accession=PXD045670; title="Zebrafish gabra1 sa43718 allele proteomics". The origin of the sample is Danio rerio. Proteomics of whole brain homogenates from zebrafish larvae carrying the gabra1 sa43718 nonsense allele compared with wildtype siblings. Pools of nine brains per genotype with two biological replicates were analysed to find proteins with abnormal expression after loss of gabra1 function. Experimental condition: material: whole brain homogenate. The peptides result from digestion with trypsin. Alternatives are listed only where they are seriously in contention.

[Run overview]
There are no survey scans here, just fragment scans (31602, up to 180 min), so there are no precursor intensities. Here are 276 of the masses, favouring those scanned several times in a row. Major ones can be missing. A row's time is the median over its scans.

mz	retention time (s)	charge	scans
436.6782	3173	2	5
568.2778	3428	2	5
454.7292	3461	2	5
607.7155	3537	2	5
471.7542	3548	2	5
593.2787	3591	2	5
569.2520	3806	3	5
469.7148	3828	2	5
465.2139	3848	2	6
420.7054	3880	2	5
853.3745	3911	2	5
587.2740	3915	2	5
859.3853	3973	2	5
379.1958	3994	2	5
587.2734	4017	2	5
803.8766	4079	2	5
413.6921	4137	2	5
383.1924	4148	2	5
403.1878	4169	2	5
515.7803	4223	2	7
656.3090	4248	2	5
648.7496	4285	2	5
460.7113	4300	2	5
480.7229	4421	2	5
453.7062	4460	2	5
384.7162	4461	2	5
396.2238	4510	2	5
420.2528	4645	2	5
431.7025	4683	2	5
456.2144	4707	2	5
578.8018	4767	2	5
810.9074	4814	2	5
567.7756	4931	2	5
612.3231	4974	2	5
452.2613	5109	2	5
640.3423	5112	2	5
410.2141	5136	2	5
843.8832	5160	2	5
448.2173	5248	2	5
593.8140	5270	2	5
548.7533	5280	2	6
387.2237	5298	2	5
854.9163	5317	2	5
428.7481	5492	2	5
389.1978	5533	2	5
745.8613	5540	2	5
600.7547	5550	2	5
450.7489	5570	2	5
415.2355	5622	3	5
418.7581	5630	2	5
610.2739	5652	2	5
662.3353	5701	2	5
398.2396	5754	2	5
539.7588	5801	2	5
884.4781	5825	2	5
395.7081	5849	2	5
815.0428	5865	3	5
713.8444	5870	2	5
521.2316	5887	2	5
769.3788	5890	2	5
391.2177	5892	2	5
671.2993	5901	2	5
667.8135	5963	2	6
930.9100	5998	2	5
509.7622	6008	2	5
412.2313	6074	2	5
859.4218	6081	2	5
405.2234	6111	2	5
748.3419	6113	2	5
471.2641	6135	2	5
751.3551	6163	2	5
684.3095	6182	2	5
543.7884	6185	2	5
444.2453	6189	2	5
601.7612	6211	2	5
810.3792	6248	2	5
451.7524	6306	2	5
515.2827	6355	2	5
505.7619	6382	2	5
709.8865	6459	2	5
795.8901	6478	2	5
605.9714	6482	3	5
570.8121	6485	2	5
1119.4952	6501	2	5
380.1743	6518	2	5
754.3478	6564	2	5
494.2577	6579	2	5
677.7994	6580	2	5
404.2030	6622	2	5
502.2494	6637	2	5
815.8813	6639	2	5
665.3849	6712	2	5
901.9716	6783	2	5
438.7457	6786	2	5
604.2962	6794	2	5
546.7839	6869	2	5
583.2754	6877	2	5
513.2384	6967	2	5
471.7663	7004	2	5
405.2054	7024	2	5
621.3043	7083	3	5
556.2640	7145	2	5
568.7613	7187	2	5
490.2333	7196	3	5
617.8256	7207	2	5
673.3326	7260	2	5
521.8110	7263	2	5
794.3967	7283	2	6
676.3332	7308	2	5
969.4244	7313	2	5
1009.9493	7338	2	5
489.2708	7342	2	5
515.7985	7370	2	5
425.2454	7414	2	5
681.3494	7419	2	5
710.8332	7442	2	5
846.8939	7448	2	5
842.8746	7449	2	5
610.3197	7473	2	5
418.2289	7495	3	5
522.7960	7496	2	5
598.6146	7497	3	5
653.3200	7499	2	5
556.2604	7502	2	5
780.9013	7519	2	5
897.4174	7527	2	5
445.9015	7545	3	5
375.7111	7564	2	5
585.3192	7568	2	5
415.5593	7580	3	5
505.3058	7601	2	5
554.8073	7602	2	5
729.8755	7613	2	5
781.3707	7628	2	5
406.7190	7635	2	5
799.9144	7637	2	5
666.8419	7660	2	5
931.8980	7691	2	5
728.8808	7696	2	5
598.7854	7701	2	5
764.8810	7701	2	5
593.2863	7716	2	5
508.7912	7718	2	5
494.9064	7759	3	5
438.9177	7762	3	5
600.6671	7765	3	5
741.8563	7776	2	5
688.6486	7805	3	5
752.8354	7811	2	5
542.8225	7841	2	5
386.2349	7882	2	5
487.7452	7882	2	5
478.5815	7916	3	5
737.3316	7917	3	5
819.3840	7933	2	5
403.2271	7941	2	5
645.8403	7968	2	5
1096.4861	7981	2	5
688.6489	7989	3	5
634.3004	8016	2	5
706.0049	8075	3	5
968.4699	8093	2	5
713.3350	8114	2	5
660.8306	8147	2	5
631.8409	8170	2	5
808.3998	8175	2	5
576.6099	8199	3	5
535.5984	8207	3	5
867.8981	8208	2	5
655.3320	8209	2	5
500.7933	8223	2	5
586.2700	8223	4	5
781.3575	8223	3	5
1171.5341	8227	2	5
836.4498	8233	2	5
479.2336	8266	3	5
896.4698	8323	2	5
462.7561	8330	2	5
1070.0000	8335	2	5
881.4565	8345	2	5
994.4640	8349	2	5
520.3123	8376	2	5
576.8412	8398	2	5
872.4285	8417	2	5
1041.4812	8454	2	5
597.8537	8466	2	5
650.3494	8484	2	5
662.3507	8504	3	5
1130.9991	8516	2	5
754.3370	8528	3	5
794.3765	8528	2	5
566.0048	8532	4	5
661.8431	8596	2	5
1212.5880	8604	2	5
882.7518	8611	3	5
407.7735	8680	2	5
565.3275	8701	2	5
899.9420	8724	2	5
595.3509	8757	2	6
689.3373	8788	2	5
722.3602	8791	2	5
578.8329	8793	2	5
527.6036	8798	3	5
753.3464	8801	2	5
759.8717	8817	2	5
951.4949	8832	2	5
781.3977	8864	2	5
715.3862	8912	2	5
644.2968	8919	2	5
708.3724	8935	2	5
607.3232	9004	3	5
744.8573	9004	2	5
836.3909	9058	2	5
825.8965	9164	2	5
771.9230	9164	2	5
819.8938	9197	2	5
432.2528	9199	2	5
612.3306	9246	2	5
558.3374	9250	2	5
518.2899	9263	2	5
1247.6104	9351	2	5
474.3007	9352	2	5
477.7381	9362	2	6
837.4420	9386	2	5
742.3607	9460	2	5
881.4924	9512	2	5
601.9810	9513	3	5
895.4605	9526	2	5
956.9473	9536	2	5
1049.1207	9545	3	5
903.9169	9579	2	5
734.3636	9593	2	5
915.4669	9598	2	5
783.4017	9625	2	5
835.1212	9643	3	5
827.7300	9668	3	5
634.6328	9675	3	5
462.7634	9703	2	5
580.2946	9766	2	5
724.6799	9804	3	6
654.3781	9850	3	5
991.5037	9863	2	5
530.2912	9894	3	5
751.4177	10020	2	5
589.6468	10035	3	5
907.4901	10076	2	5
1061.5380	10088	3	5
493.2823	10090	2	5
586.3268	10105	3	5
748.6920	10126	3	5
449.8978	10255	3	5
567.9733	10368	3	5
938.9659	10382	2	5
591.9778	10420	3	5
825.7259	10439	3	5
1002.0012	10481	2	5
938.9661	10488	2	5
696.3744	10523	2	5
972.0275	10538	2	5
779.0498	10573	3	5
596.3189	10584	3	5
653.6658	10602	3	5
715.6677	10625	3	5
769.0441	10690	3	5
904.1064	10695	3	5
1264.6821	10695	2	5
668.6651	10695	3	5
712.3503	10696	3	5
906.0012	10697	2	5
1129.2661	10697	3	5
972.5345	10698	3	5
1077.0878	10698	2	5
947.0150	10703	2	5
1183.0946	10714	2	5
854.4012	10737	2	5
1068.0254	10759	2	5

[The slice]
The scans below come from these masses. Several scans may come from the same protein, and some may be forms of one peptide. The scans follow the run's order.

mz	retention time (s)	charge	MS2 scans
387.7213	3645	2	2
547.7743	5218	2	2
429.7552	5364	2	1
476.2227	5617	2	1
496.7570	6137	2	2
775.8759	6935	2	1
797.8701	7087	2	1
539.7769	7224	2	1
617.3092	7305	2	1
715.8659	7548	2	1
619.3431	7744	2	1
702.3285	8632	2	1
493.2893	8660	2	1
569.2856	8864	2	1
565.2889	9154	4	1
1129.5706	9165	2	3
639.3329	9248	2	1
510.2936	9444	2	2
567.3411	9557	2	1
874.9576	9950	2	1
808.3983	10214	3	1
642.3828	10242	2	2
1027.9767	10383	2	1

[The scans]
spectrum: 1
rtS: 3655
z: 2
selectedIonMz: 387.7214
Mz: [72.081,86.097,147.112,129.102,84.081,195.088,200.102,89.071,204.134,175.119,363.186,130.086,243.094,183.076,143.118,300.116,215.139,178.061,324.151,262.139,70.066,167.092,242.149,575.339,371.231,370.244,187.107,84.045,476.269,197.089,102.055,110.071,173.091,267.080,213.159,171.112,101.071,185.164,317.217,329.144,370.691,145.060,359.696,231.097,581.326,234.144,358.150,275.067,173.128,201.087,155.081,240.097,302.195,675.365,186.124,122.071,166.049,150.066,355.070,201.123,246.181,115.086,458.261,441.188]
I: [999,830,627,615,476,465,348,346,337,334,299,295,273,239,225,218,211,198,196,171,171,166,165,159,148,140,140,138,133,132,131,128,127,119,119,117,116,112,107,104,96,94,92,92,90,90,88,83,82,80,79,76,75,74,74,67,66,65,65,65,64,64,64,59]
Top hit: AQVITDK (85%)
From: Heterogeneous nuclear ribonucleoprotein A0,-like (hnrnpa0l, Q7ZU48)
Ion assignments: 72.081 = immonium V; 84.045 = immonium Q-NH3; 84.081 = immonium K-NH3; 86.097 = immonium L/I; 101.071 = immonium Q; 129.102 = y1-H2O; 130.086 = y1-NH3; 147.112 = y1; 183.076 = b2-NH3; 200.102 = b2; 262.139 = y2; 363.186 = y3; 458.261 = y4-H2O; 476.269 = y4; 575.339 = y5

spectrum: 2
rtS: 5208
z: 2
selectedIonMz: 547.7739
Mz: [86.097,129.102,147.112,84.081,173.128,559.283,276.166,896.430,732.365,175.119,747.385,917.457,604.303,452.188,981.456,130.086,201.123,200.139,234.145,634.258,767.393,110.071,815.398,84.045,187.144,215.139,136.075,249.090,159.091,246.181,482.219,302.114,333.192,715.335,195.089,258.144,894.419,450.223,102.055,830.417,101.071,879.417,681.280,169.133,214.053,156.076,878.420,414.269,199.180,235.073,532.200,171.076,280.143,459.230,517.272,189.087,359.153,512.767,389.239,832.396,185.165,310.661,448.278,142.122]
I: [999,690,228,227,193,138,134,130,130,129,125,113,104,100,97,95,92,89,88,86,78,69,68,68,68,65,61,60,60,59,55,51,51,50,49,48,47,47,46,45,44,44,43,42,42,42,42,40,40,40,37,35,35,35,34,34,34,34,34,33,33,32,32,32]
Top hit: ISM[+15.9949]TQELEK (99%)
From: Lysine--tRNA ligase isoform X1 (kars1, A0AC58FXH6)
Ion assignments: 84.045 = immonium E-H2O; 84.081 = immonium K-NH3; 86.097 = immonium L/I; 101.071 = immonium Q; 102.055 = immonium E; 129.102 = y1-H2O; 130.086 = y1-NH3; 147.112 = y1; 173.128 = a2; 201.123 = b2; 258.144 = y2-H2O; 359.153 = TQE internal; 389.239 = y3; 482.219 = y8-H2O++; 747.385 = y6; 894.419 = y7; 917.457 = y8-CH4SO; 981.456 = y8

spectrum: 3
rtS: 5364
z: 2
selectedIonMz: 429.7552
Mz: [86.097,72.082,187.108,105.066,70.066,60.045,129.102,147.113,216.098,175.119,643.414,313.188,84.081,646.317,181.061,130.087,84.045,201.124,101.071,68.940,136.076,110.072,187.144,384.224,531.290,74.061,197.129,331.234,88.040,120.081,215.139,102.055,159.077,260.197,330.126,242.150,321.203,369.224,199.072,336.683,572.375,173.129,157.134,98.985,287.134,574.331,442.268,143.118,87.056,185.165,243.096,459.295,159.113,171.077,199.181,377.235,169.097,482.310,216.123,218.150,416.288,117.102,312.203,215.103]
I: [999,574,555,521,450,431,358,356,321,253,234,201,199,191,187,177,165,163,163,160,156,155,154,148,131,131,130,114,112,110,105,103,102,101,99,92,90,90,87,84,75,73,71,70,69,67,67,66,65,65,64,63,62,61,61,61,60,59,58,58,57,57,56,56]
Top hit: SQAIQALK (99%)
From: Lysine--tRNA ligase isoform X1 (kars1, A0AC58FXH6)
Ion assignments: 60.045 = a1; 84.045 = immonium Q-NH3; 84.081 = immonium K-NH3; 86.097 = immonium L/I; 101.071 = immonium Q; 129.102 = y1-H2O; 130.087 = y1-NH3; 147.113 = y1; 199.072 = b2-NH3; 216.098 = b2; 260.197 = y2; 287.134 = b3; 313.188 = QAI internal; 331.234 = y3; 384.224 = AIQA internal; 442.268 = y4-NH3; 459.295 = y4; 572.375 = y5; 643.414 = y6

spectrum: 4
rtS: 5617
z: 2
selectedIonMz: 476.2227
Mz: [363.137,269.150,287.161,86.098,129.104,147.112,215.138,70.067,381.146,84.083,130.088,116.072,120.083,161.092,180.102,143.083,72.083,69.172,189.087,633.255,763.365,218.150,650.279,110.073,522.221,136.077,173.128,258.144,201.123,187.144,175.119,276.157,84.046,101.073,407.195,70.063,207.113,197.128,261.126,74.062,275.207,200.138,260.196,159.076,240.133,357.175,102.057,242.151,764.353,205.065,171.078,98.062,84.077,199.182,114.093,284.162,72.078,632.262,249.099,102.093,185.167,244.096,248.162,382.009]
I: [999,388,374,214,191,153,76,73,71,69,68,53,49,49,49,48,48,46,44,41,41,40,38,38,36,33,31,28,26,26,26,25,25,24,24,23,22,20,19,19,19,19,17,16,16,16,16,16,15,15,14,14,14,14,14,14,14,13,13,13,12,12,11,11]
Top hit: STIQDMEK (90%)
From: Microtubule-associated protein RP/EB family member 1 (mapre1b, A0A8M2B926)
Ion assignments: 86.098 = immonium L/I; 130.088 = y1-NH3; 147.112 = y1; 161.092 = a2; 171.078 = b2-H2O; 189.087 = b2; 258.144 = y2-H2O; 276.157 = y2; 284.162 = b3-H2O; 357.175 = IQD internal; 407.195 = y3; 522.221 = y4; 633.255 = y5-NH3; 650.279 = y5; 763.365 = y6

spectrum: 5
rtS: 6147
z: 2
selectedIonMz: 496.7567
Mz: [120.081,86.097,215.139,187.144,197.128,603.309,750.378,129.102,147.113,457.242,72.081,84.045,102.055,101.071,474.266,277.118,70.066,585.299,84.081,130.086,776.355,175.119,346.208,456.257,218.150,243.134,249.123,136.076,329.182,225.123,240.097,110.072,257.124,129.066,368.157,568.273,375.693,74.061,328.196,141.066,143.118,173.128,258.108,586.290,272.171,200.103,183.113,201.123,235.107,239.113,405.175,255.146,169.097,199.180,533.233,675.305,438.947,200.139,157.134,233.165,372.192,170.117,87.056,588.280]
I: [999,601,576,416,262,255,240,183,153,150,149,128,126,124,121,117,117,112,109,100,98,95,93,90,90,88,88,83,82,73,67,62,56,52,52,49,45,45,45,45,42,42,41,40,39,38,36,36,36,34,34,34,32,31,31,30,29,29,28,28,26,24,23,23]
Top hit: ELFEQQAK (99%)
From: Lysine--tRNA ligase isoform X1 (kars1, A0AC58FXH6)
Ion assignments: 84.045 = immonium E-H2O; 84.081 = immonium K-NH3; 86.097 = immonium L/I; 101.071 = immonium Q; 102.055 = a1; 120.081 = immonium F; 129.102 = y1-H2O; 130.086 = y1-NH3; 147.113 = y1; 200.103 = QA internal; 200.139 = y2-H2O; 201.123 = y2-NH3; 215.139 = a2; 218.150 = y2; 225.123 = b2-H2O; 240.097 = EQ-H2O internal; 243.134 = b2; 249.123 = FE-CO internal; 257.124 = QQ internal; 258.108 = EQ internal; 277.118 = FE internal; 328.196 = y3-H2O; 329.182 = y3-NH3; 346.208 = y3; 372.192 = b3-H2O; 375.693 = y6++; 405.175 = FEQ internal; 456.257 = y4-H2O; 457.242 = y4-NH3; 474.266 = y4; 533.233 = FEQQ internal; 585.299 = y5-H2O; 603.309 = y5; 750.378 = y6

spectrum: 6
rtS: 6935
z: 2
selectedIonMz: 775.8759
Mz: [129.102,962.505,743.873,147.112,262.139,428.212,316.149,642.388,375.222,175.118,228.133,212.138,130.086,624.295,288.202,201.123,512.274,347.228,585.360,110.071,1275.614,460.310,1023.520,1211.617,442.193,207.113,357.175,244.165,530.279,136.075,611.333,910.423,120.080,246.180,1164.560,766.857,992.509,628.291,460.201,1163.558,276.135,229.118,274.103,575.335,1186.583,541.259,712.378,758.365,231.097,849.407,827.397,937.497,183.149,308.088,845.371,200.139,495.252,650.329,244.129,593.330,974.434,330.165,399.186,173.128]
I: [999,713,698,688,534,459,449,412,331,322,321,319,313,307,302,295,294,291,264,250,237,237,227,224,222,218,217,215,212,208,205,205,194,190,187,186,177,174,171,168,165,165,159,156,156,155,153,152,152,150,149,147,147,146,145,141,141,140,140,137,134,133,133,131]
Top hit: M[+15.9949]KDEEM[+15.9949]IGPIIDK (99%)
From: Obg-like ATPase 1 (ola1, Q7ZU42)
Ion assignments: 129.102 = y1-H2O; 130.086 = y1-NH3; 147.112 = y1; 212.138 = b2-CH4SO; 244.129 = y2-H2O; 262.139 = y2; 276.135 = b2; 375.222 = y3; 585.360 = y5; 642.388 = y6; 743.873 = parent-CH4SO++; 845.371 = b7-CH4SO; 1211.617 = y11-CH4SO; 1275.614 = y11

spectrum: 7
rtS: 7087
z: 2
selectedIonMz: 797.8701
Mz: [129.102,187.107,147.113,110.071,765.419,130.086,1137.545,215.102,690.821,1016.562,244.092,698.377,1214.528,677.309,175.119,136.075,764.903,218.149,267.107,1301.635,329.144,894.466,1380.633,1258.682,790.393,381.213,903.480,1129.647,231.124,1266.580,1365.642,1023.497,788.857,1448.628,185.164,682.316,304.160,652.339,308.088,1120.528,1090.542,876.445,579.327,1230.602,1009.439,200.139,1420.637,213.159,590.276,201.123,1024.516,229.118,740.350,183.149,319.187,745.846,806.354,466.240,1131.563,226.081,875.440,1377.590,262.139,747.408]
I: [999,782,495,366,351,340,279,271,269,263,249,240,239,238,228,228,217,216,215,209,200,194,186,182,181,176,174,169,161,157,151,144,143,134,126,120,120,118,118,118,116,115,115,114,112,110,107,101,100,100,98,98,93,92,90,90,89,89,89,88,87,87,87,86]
Top hit: DVNENEELRDYAK (99%)
From: C-type lectin domain family 3 member A (clec3a, A0A2R8Q4Q2)
Ion assignments: 129.102 = y1-H2O; 130.086 = y1-NH3; 136.075 = immonium Y; 147.113 = y1; 187.107 = a2; 200.139 = y2-H2O; 201.123 = y2-NH3; 215.102 = b2; 218.149 = y2; 226.081 = NE-H2O internal; 244.092 = NE internal; 329.144 = b3; 381.213 = y3; 652.339 = y5; 690.821 = y11++; 740.350 = y12++; 747.408 = y6-H2O; 765.419 = y6; 788.857 = parent-H2O++; 894.466 = y7; 1120.528 = y9-NH3; 1137.545 = y9; 1214.528 = b10; 1266.580 = y10; 1377.590 = b11; 1380.633 = y11; 1420.637 = a12; 1448.628 = b12

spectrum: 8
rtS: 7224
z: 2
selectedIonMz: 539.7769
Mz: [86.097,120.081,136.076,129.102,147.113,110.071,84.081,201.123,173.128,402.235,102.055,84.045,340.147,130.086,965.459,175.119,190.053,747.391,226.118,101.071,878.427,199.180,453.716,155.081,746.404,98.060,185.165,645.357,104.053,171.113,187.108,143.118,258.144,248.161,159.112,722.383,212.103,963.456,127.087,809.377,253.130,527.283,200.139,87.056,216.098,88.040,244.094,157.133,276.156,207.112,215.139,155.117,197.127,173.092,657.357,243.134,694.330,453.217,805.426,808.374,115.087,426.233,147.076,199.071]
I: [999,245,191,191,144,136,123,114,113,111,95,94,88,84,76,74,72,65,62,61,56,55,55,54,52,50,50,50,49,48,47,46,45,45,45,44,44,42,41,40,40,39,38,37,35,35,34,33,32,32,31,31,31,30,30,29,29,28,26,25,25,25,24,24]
Compared with scan 2, the neutral mass is about 15.99 Da lighter. Recurring here: scan 2's b2, y1 and y6. Moved by the same mass: scan 2's y7 to 878.427, y8 to 965.459.
Top hit: ISMTQELEK (99%)
From: Lysine--tRNA ligase isoform X1 (kars1, A0AC58FXH6)
Ion assignments: 84.045 = immonium E-H2O; 84.081 = immonium K-NH3; 86.097 = immonium L/I; 101.071 = immonium Q; 102.055 = immonium E; 104.053 = immonium M; 129.102 = y1-H2O; 130.086 = y1-NH3; 147.113 = y1; 173.128 = a2; 201.123 = b2; 258.144 = y2-H2O; 276.156 = y2; 747.391 = y6; 878.427 = y7; 965.459 = y8

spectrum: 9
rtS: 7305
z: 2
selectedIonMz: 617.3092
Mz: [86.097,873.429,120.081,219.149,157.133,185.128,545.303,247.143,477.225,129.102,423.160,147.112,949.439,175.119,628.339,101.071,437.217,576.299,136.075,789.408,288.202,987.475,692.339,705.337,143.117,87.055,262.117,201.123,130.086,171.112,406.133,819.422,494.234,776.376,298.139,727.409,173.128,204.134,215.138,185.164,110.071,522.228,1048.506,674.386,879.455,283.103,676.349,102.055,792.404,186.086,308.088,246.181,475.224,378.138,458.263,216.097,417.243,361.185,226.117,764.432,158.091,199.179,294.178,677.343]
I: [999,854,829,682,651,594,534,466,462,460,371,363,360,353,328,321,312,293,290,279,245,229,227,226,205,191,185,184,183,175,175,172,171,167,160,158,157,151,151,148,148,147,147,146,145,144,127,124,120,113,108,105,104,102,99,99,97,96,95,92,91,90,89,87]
Top hit: VFNPAEVGSEGK (99%)
From: Translation initiation factor eIF2B subunit epsilon (eif2b5, A8WG65)
Ion assignments: 87.055 = immonium N; 102.055 = immonium E; 120.081 = immonium F; 129.102 = y1-H2O; 130.086 = y1-NH3; 147.112 = y1; 204.134 = y2; 219.149 = a2; 247.143 = b2; 298.139 = PAE internal; 361.185 = b3; 437.217 = y9++; 477.225 = y5; 494.234 = y10++; 576.299 = y6; 705.337 = y7; 776.376 = y8; 873.429 = y9; 987.475 = y10

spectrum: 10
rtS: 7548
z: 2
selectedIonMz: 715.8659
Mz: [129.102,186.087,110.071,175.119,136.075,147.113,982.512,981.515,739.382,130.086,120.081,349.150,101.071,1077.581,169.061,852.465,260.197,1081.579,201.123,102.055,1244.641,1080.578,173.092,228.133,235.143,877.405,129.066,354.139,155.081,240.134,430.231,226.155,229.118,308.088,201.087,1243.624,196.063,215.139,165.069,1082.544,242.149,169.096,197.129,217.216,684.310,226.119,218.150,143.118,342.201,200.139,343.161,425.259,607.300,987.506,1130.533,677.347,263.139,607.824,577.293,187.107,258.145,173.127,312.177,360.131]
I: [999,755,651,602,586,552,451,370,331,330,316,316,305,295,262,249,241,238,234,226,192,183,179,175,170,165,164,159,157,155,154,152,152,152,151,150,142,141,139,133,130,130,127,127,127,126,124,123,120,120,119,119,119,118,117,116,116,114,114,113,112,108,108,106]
Top hit: GQYVELNAELHR selected as M+2 (99%)
From: Arachidonate--CoA ligase (slc27a4, Q567D7)
Ion assignments: 101.071 = immonium Q; 102.055 = immonium E; 110.071 = immonium H; 136.075 = immonium Y; 169.061 = b2-NH3; 175.119 = y1; 186.087 = b2; 312.177 = y2; 342.201 = VEL internal; 349.150 = b3; 425.259 = y3; 677.347 = y11-H2O++; 739.382 = y6; 852.465 = y7; 981.515 = y8; 982.512 = y8 M+1; 1080.578 = y9; 1081.579 = y9 M+1

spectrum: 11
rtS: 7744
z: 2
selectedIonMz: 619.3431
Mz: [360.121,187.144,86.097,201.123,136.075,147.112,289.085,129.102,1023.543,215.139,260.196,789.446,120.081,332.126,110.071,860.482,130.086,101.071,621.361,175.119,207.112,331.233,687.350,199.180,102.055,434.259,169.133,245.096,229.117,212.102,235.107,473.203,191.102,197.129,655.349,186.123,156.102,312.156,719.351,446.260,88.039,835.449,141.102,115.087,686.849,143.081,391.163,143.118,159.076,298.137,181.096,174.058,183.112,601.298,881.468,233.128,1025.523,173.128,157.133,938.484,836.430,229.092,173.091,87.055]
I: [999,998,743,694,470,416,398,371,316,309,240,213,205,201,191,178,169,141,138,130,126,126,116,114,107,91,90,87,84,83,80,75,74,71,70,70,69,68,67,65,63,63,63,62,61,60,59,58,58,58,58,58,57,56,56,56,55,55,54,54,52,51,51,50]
Top hit: TIYAGNALSTVK (90%)
From: Electron transfer flavoprotein subunit alpha (etfa, Q7ZUS9)
Ion assignments: 86.097 = immonium L/I; 87.055 = immonium N; 129.102 = y1-H2O; 130.086 = y1-NH3; 136.075 = immonium Y; 147.112 = y1; 187.144 = a2; 197.129 = b2-H2O; 215.139 = b2; 434.259 = y4; 789.446 = y8; 860.482 = y9; 1023.543 = y10

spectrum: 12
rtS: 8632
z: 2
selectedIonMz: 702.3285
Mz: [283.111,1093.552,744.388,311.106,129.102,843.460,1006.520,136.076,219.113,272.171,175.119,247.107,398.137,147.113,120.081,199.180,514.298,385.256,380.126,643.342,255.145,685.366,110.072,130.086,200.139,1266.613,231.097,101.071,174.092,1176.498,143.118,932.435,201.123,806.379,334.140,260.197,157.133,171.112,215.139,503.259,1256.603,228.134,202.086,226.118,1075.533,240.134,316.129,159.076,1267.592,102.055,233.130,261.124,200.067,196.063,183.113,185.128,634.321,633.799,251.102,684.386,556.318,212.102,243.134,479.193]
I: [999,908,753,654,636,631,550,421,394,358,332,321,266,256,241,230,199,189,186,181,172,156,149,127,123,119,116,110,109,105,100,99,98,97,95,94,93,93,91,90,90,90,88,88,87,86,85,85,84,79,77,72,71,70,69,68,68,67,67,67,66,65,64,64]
Top hit: M[+15.9949]YSYVTEELPR (99%)
From: S-formylglutathione hydrolase (esd, Q567K2)
Ion assignments: 102.055 = immonium E; 136.076 = immonium Y; 175.119 = y1; 183.113 = VT-H2O internal; 201.123 = VT internal; 215.139 = EL-CO internal; 231.097 = TE internal; 243.134 = EL internal; 247.107 = b2-CH4SO; 251.102 = YS internal; 255.145 = y2-NH3; 272.171 = y2; 283.111 = a2; 311.106 = b2; 334.140 = b3-CH4SO; 380.126 = b3-H2O; 385.256 = y3; 398.137 = b3; 514.298 = y4; 643.342 = y5; 744.388 = y6; 843.460 = y7; 1006.520 = y8; 1075.533 = y9-H2O; 1093.552 = y9

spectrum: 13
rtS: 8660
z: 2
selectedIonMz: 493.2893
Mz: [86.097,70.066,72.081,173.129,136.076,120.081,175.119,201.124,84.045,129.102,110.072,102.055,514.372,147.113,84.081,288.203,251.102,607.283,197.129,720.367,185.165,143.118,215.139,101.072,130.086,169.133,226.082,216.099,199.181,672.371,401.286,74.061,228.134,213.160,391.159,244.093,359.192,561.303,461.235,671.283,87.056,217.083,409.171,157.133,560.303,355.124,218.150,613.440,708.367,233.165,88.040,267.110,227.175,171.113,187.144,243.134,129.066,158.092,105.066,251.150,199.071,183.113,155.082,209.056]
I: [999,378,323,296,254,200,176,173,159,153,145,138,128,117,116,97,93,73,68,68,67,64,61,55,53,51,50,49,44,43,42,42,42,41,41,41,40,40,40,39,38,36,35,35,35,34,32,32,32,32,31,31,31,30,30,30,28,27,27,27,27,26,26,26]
Top hit: ENEVLLLR (99%)
From: Fermitin family homolog 2 (fermt2, F1Q8X5)
Ion assignments: 72.081 = immonium V; 84.045 = immonium E-H2O; 86.097 = immonium L/I; 87.056 = immonium N; 102.055 = a1; 158.092 = y1-NH3; 175.119 = y1; 216.099 = a2; 226.082 = b2-H2O; 244.093 = b2; 288.203 = y2; 355.124 = b3-H2O; 401.286 = y3; 514.372 = y4; 613.440 = y5

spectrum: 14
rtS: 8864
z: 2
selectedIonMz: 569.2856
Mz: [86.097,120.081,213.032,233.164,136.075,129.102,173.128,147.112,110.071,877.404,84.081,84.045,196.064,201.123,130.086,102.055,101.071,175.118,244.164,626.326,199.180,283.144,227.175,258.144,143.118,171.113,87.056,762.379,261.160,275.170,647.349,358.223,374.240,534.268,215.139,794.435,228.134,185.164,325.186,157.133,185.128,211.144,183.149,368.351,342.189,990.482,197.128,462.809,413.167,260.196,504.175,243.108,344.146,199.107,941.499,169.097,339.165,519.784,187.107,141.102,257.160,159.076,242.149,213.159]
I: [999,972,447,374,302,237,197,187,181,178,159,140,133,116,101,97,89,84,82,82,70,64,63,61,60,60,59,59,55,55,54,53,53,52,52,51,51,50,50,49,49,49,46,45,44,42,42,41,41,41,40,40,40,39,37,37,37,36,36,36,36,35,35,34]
Top hit: FLDDLC[+57.0215]VQK (99%)
From: Lysine--tRNA ligase isoform X1 (kars1, A0AC58FXH6)
Ion assignments: 84.045 = immonium Q-NH3; 84.081 = immonium K-NH3; 86.097 = immonium L/I; 101.071 = immonium Q; 120.081 = immonium F; 129.102 = y1-H2O; 130.086 = y1-NH3; 147.112 = y1; 228.134 = VQ internal; 233.164 = a2; 257.160 = y2-H2O; 258.144 = y2-NH3; 261.160 = b2; 275.170 = y2; 344.146 = LDD internal; 374.240 = y3; 504.175 = DDLC[+57.0215] internal; 534.268 = y4; 647.349 = y5; 762.379 = y6; 877.404 = y7; 990.482 = y8

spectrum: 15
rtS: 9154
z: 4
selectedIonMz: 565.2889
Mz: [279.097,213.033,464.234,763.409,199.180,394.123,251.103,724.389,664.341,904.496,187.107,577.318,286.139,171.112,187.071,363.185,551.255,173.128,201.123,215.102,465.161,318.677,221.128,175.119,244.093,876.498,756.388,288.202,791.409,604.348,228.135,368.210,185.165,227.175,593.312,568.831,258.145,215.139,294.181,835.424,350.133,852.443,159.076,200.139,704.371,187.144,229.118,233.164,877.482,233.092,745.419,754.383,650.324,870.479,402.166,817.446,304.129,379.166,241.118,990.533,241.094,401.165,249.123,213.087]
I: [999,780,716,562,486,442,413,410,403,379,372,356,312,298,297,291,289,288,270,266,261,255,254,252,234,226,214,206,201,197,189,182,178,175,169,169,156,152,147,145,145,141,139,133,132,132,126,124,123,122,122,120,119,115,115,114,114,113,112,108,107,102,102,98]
Top hit: LGEHNIVINEGTEQFITSEK (99%)
From: trypsin (prss59.1, F1R894)
Ion assignments: 171.112 = b2; 258.145 = y2-H2O; 363.185 = y3; 464.234 = y4; 551.255 = b5; 577.318 = y5; 664.341 = b6; 724.389 = y6; 763.409 = b7; 835.424 = y7-NH3; 852.443 = y7; 876.498 = b8; 990.533 = b9

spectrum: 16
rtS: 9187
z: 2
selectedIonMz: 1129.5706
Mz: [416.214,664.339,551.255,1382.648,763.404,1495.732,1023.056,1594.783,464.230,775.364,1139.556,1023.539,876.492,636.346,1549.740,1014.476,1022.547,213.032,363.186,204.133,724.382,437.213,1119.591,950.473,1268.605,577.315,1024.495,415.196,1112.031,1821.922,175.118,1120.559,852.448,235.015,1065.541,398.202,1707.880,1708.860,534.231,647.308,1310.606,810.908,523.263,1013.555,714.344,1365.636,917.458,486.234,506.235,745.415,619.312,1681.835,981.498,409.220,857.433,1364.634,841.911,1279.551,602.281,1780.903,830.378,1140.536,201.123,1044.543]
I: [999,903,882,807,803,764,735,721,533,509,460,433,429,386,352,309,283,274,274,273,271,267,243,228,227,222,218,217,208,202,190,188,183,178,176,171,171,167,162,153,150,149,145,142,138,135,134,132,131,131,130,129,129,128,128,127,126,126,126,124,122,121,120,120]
Same neutral mass as scan 15, in a different charge state. The peaks in common include scan 15's b6, b7, b8, y3, y4, y5, y6 and y7.
Top hit: LGEHNIVINEGTEQFITSEK (99%)
From: trypsin (prss59.1, F1R894)
Ion assignments: 363.186 = y3; 409.220 = a4; 437.213 = b4; 464.230 = y4; 523.263 = a5; 534.231 = b5-NH3; 551.255 = b5; 577.315 = y5; 636.346 = a6; 647.308 = b6-NH3; 664.339 = b6; 724.382 = y6; 763.404 = b7; 852.448 = y7; 876.492 = b8; 981.498 = y8; 1119.591 = b10; 1120.559 = parent-H2O++; 1139.556 = y10; 1268.605 = y11; 1364.634 = y12-H2O; 1365.636 = y12-NH3; 1382.648 = y12; 1495.732 = y13; 1594.783 = y14; 1681.835 = b15; 1707.880 = y15; 1821.922 = y16

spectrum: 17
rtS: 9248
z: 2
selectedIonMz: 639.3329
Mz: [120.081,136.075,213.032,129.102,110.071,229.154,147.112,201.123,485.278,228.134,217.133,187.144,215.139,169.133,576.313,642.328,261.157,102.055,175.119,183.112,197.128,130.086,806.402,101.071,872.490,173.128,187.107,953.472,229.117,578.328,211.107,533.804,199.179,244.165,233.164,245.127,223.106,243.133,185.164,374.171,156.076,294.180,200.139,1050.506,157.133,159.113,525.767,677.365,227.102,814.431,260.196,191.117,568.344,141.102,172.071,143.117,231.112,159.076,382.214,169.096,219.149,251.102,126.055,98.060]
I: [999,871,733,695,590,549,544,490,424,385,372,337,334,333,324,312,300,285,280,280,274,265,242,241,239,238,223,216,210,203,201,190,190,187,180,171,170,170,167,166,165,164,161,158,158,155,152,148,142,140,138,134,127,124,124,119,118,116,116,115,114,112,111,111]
Top hit: LNPFETPAFNK (99%)
From: Nardilysin (nrd1a, A0AC58HPQ1)
Ion assignments: 102.055 = immonium E; 120.081 = immonium F; 129.102 = y1-H2O; 130.086 = y1-NH3; 147.112 = y1; 200.139 = a2; 211.107 = b2-NH3; 228.134 = b2; 261.157 = y2; 374.171 = PFE internal; 525.767 = y9++; 576.313 = y5; 677.365 = y6; 806.402 = y7; 953.472 = y8

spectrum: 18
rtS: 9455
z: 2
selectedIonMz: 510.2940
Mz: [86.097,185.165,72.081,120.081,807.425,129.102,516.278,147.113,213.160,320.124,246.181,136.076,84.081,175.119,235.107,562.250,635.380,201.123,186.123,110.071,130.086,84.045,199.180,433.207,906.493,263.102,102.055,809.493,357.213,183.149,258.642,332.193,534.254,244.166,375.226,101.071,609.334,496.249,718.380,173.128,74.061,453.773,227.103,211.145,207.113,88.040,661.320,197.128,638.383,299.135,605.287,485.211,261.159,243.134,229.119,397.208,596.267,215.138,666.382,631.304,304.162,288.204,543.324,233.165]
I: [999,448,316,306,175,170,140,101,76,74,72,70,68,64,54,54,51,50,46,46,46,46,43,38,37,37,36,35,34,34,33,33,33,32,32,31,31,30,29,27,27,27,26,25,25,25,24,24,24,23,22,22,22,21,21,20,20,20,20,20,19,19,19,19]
Top hit: LVGDFLEVK (99%)
From: Lysine--tRNA ligase isoform X1 (kars1, A0AC58FXH6)
Ion assignments: 72.081 = immonium V; 84.045 = immonium E-H2O; 84.081 = immonium K-NH3; 86.097 = immonium L/I; 88.040 = immonium D; 102.055 = immonium E; 120.081 = immonium F; 129.102 = y1-H2O; 130.086 = y1-NH3; 147.113 = y1; 185.165 = a2; 201.123 = EV-CO internal; 213.160 = b2; 215.138 = LE-CO internal; 229.119 = EV internal; 233.165 = FL-CO internal; 235.107 = DF-CO internal; 243.134 = LE internal; 246.181 = y2; 261.159 = FL internal; 263.102 = DF internal; 320.124 = GDF internal; 357.213 = y3-H2O; 375.226 = y3; 433.207 = GDFL internal; 635.380 = y5; 807.425 = y7; 906.493 = y8
Likely interfering peptide: LKIPEGLFDPSNAK/3 at m/z 510.28, with 332.193 = y3; 516.278 = y5; 631.304 = y6; 638.383 = b6

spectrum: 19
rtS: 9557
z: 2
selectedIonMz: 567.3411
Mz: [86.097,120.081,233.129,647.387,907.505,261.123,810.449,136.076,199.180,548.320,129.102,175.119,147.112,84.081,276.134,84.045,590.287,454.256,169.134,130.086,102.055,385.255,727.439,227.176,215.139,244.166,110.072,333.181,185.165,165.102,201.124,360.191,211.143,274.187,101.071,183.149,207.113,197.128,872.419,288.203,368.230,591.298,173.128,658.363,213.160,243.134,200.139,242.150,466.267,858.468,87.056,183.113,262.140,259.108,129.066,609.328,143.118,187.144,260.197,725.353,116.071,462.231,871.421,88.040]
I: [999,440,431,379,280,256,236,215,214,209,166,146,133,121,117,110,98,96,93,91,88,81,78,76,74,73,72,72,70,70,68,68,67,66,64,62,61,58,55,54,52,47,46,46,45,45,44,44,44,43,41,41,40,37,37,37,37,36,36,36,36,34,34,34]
Top hit: ILPYVYPIR (99%)
From: Arachidonate--CoA ligase (slc27a4, Q567D7)
Ion assignments: 86.097 = immonium L/I; 136.076 = immonium Y; 175.119 = y1; 183.149 = LP-CO internal; 199.180 = a2; 211.143 = LP internal; 227.176 = b2; 233.129 = PY-CO internal; 261.123 = PY internal; 288.203 = y2; 360.191 = PYV internal; 368.230 = y3-NH3; 385.255 = y3; 454.256 = y7++; 548.320 = y4; 647.387 = y5; 810.449 = y6; 907.505 = y7

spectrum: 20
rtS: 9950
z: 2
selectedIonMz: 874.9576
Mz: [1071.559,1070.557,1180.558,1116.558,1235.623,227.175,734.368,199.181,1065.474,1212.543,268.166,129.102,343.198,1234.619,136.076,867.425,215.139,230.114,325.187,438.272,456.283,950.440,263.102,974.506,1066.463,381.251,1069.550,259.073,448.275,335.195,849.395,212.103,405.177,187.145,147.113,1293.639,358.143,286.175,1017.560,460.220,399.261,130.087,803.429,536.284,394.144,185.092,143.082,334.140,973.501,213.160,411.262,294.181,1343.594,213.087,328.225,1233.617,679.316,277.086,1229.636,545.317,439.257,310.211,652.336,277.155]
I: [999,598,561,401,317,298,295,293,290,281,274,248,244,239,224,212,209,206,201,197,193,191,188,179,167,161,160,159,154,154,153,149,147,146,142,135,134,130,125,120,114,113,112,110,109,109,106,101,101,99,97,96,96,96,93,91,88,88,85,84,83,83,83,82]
Top hit: QTLIIPSEPAEM[+15.9949]YLK (90%)
From: Solute carrier family 15 member 1 isoform X2 (slc15a1a, A0AC58GFH5)
Ion assignments: 129.102 = y1-H2O; 130.087 = y1-NH3; 136.076 = immonium Y; 147.113 = y1; 212.103 = b2-H2O; 213.087 = b2-NH3; 230.114 = b2; 310.211 = TLI-H2O internal; 325.187 = b3-H2O; 328.225 = TLI internal; 343.198 = b3; 411.262 = IIPS internal; 438.272 = b4-H2O; 439.257 = b4-NH3; 456.283 = b4; 803.429 = y7-CH4SO; 867.425 = y7; 1116.558 = y10-CH4SO; 1180.558 = y10; 1229.636 = y11-CH4SO; 1293.639 = y11
Likely interfering peptide: AAFDMFDTDGGGDISTK/2 at m/z 874.38, with 143.082 = b2; 335.195 = y3; 405.177 = b4; 448.275 = y4; 734.368 = y8; 849.395 = y9; 950.440 = y10; 1065.474 = y11; 1212.543 = y12

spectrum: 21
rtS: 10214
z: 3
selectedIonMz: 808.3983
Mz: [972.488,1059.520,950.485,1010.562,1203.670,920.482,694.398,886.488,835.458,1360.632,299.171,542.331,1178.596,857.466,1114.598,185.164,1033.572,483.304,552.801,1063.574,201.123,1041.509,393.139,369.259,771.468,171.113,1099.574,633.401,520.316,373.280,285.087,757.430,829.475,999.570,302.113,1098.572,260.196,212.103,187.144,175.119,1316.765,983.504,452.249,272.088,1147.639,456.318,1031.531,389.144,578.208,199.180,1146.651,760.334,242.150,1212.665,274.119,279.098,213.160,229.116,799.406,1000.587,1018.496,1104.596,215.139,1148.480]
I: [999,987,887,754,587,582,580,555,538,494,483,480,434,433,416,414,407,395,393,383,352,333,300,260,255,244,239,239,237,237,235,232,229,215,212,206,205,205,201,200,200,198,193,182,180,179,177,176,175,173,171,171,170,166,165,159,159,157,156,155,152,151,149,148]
Top hit: VIRNPNYDSWDLDSDIM[+15.9949]LIK (90%)
From: trypsin (prss59.1, F1R894)
Ion assignments: 185.164 = a2; 187.144 = y3++; 201.123 = DL-CO internal; 212.103 = NP internal; 213.160 = b2; 229.116 = DL internal; 260.196 = y2; 274.119 = SW internal; 279.098 = YD internal; 302.113 = WD internal; 369.259 = b3; 373.280 = y3; 389.144 = DSW internal; 393.139 = NYD internal; 456.318 = y4-CH4SO; 483.304 = b4; 520.316 = y4; 633.401 = y5; 694.398 = b6; 835.458 = y7; 857.466 = b7; 886.488 = y8-CH4SO; 950.485 = y8; 972.488 = b8; 999.570 = y9-CH4SO; 1031.531 = a9; 1041.509 = b9-H2O; 1059.520 = b9; 1063.574 = y9; 1114.598 = y10-CH4SO; 1178.596 = y10; 1360.632 = b11

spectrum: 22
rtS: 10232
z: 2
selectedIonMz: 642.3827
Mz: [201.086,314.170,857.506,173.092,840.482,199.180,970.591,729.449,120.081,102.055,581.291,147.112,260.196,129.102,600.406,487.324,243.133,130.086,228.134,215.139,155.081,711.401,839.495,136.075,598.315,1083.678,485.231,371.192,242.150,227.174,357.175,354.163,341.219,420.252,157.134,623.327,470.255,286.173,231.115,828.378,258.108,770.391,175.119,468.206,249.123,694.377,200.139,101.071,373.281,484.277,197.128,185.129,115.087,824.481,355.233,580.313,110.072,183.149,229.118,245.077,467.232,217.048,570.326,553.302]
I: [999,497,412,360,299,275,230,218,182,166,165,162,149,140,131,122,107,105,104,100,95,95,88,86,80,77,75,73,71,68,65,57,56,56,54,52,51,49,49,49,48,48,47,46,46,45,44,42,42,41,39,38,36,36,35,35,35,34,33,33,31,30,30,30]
Top hit: AELIQELNILK (99%)
From: Microtubule-associated protein RP/EB family member 1 (mapre1b, A0A8M2B926)
Ion assignments: 101.071 = immonium Q; 102.055 = immonium E; 129.102 = y1-H2O; 130.086 = y1-NH3; 147.112 = y1; 173.092 = a2; 199.180 = LI-CO internal; 200.139 = LN-CO internal; 201.086 = b2; 215.139 = EL-CO internal; 227.174 = LI internal; 228.134 = LN internal; 242.150 = IQ internal; 243.133 = EL internal; 258.108 = QE internal; 260.196 = y2; 286.173 = a3; 314.170 = b3; 341.219 = LNI internal; 355.233 = LIQ internal; 357.175 = ELN internal; 371.192 = IQE internal; 373.281 = y3; 420.252 = y7-H2O++; 484.277 = ELIQ internal; 485.231 = QELN internal; 487.324 = y4; 600.406 = y5; 729.449 = y6; 839.495 = y7-H2O; 840.482 = y7-NH3; 857.506 = y7; 970.591 = y8; 1083.678 = y9

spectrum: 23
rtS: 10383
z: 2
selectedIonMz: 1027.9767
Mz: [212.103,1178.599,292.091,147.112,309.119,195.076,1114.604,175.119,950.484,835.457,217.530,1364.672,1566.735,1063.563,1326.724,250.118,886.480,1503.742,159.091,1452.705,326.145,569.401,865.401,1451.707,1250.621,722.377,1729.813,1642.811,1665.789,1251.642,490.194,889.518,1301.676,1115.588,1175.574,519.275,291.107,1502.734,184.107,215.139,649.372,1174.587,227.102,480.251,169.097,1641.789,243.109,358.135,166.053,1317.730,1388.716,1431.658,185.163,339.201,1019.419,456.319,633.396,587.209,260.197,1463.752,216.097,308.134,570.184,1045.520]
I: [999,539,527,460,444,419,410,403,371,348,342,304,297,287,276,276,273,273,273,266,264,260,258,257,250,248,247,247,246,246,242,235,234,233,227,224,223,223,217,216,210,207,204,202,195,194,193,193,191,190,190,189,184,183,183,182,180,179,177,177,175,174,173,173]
Relative to scan 21, this peptide measures about 368.23 Da lighter. Recurring here: scan 21's y2, y5, y7, y8, y9 and y10.
Top hit: NPNYDSWDLDSDIM[+15.9949]LIK (99%)
From: trypsin (prss59.1, F1R894)
Ion assignments: 147.112 = y1; 159.091 = immonium W; 184.107 = a2; 195.076 = b2-NH3; 212.103 = b2; 260.197 = y2; 308.134 = b3-H2O; 309.119 = b3-NH3; 326.145 = b3; 456.319 = y4-CH4SO; 490.194 = PNYD internal; 569.401 = y5-CH4SO; 587.209 = b5-NH3; 633.396 = y5; 835.457 = y7; 865.401 = y14++; 950.484 = y8; 1063.563 = y9; 1114.604 = y10-CH4SO; 1178.599 = y10; 1364.672 = y11; 1451.707 = y12; 1452.705 = y12 M+1; 1502.734 = y13-CH4SO; 1503.742 = y13-CH4SO M+1; 1566.735 = y13; 1665.789 = y14-CH4SO

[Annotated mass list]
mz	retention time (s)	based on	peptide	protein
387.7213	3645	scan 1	AQVITDK	hnrnpa0l
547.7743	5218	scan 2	ISM[+15.9949]TQELEK	kars1
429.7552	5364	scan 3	SQAIQALK	kars1
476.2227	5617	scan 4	STIQDMEK	mapre1b
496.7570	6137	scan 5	ELFEQQAK	kars1
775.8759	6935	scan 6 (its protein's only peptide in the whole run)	M[+15.9949]KDEEM[+15.9949]IGPIIDK	ola1 (rests on one peptide)
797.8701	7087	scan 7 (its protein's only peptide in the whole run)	DVNENEELRDYAK	clec3a (rests on one peptide)
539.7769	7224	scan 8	ISMTQELEK	kars1
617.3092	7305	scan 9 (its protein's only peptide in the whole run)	VFNPAEVGSEGK	eif2b5 (rests on one peptide)
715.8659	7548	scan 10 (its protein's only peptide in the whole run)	GQYVELNAELHR selected as M+2	slc27a4 (rests on one peptide)
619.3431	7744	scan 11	TIYAGNALSTVK	etfa
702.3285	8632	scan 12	M[+15.9949]YSYVTEELPR	esd
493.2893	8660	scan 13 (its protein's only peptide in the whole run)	ENEVLLLR	fermt2 (rests on one peptide)
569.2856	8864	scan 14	FLDDLC[+57.0215]VQK	kars1
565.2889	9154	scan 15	LGEHNIVINEGTEQFITSEK	prss59.1
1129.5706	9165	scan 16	LGEHNIVINEGTEQFITSEK	prss59.1
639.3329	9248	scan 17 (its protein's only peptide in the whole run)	LNPFETPAFNK	nrd1a (rests on one peptide)
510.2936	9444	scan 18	LVGDFLEVK	kars1
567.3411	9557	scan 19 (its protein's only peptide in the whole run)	ILPYVYPIR	slc27a4 (rests on one peptide)
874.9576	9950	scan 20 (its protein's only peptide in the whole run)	QTLIIPSEPAEM[+15.9949]YLK	slc15a1a (rests on one peptide)
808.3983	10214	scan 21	VIRNPNYDSWDLDSDIM[+15.9949]LIK	prss59.1
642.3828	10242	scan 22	AELIQELNILK	mapre1b
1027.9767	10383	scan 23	NPNYDSWDLDSDIM[+15.9949]LIK	prss59.1

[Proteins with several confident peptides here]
- Scans 2, 3, 5, 8, 14 and 18: 5 peptides of Lysine--tRNA ligase isoform X1 (kars1, A0AC58FXH6). These scans cover residues 94-101, 407-415, 435-443, 460-468 and 523-530 of its 602 residues.
- Scans 4 and 22: 2 peptides of Microtubule-associated protein RP/EB family member 1 (mapre1b, A0A8M2B926). These scans cover residues 202-220 of its 274 residues.
- Scans 10 and 19: 2 peptides of Arachidonate--CoA ligase (slc27a4, Q567D7). These scans cover residues 409-417 and 623-634 of its 643 residues.
- Scans 15, 16, 21 and 23: 3 peptides of trypsin (prss59.1, F1R894). These scans cover residues 70-109 of its 242 residues.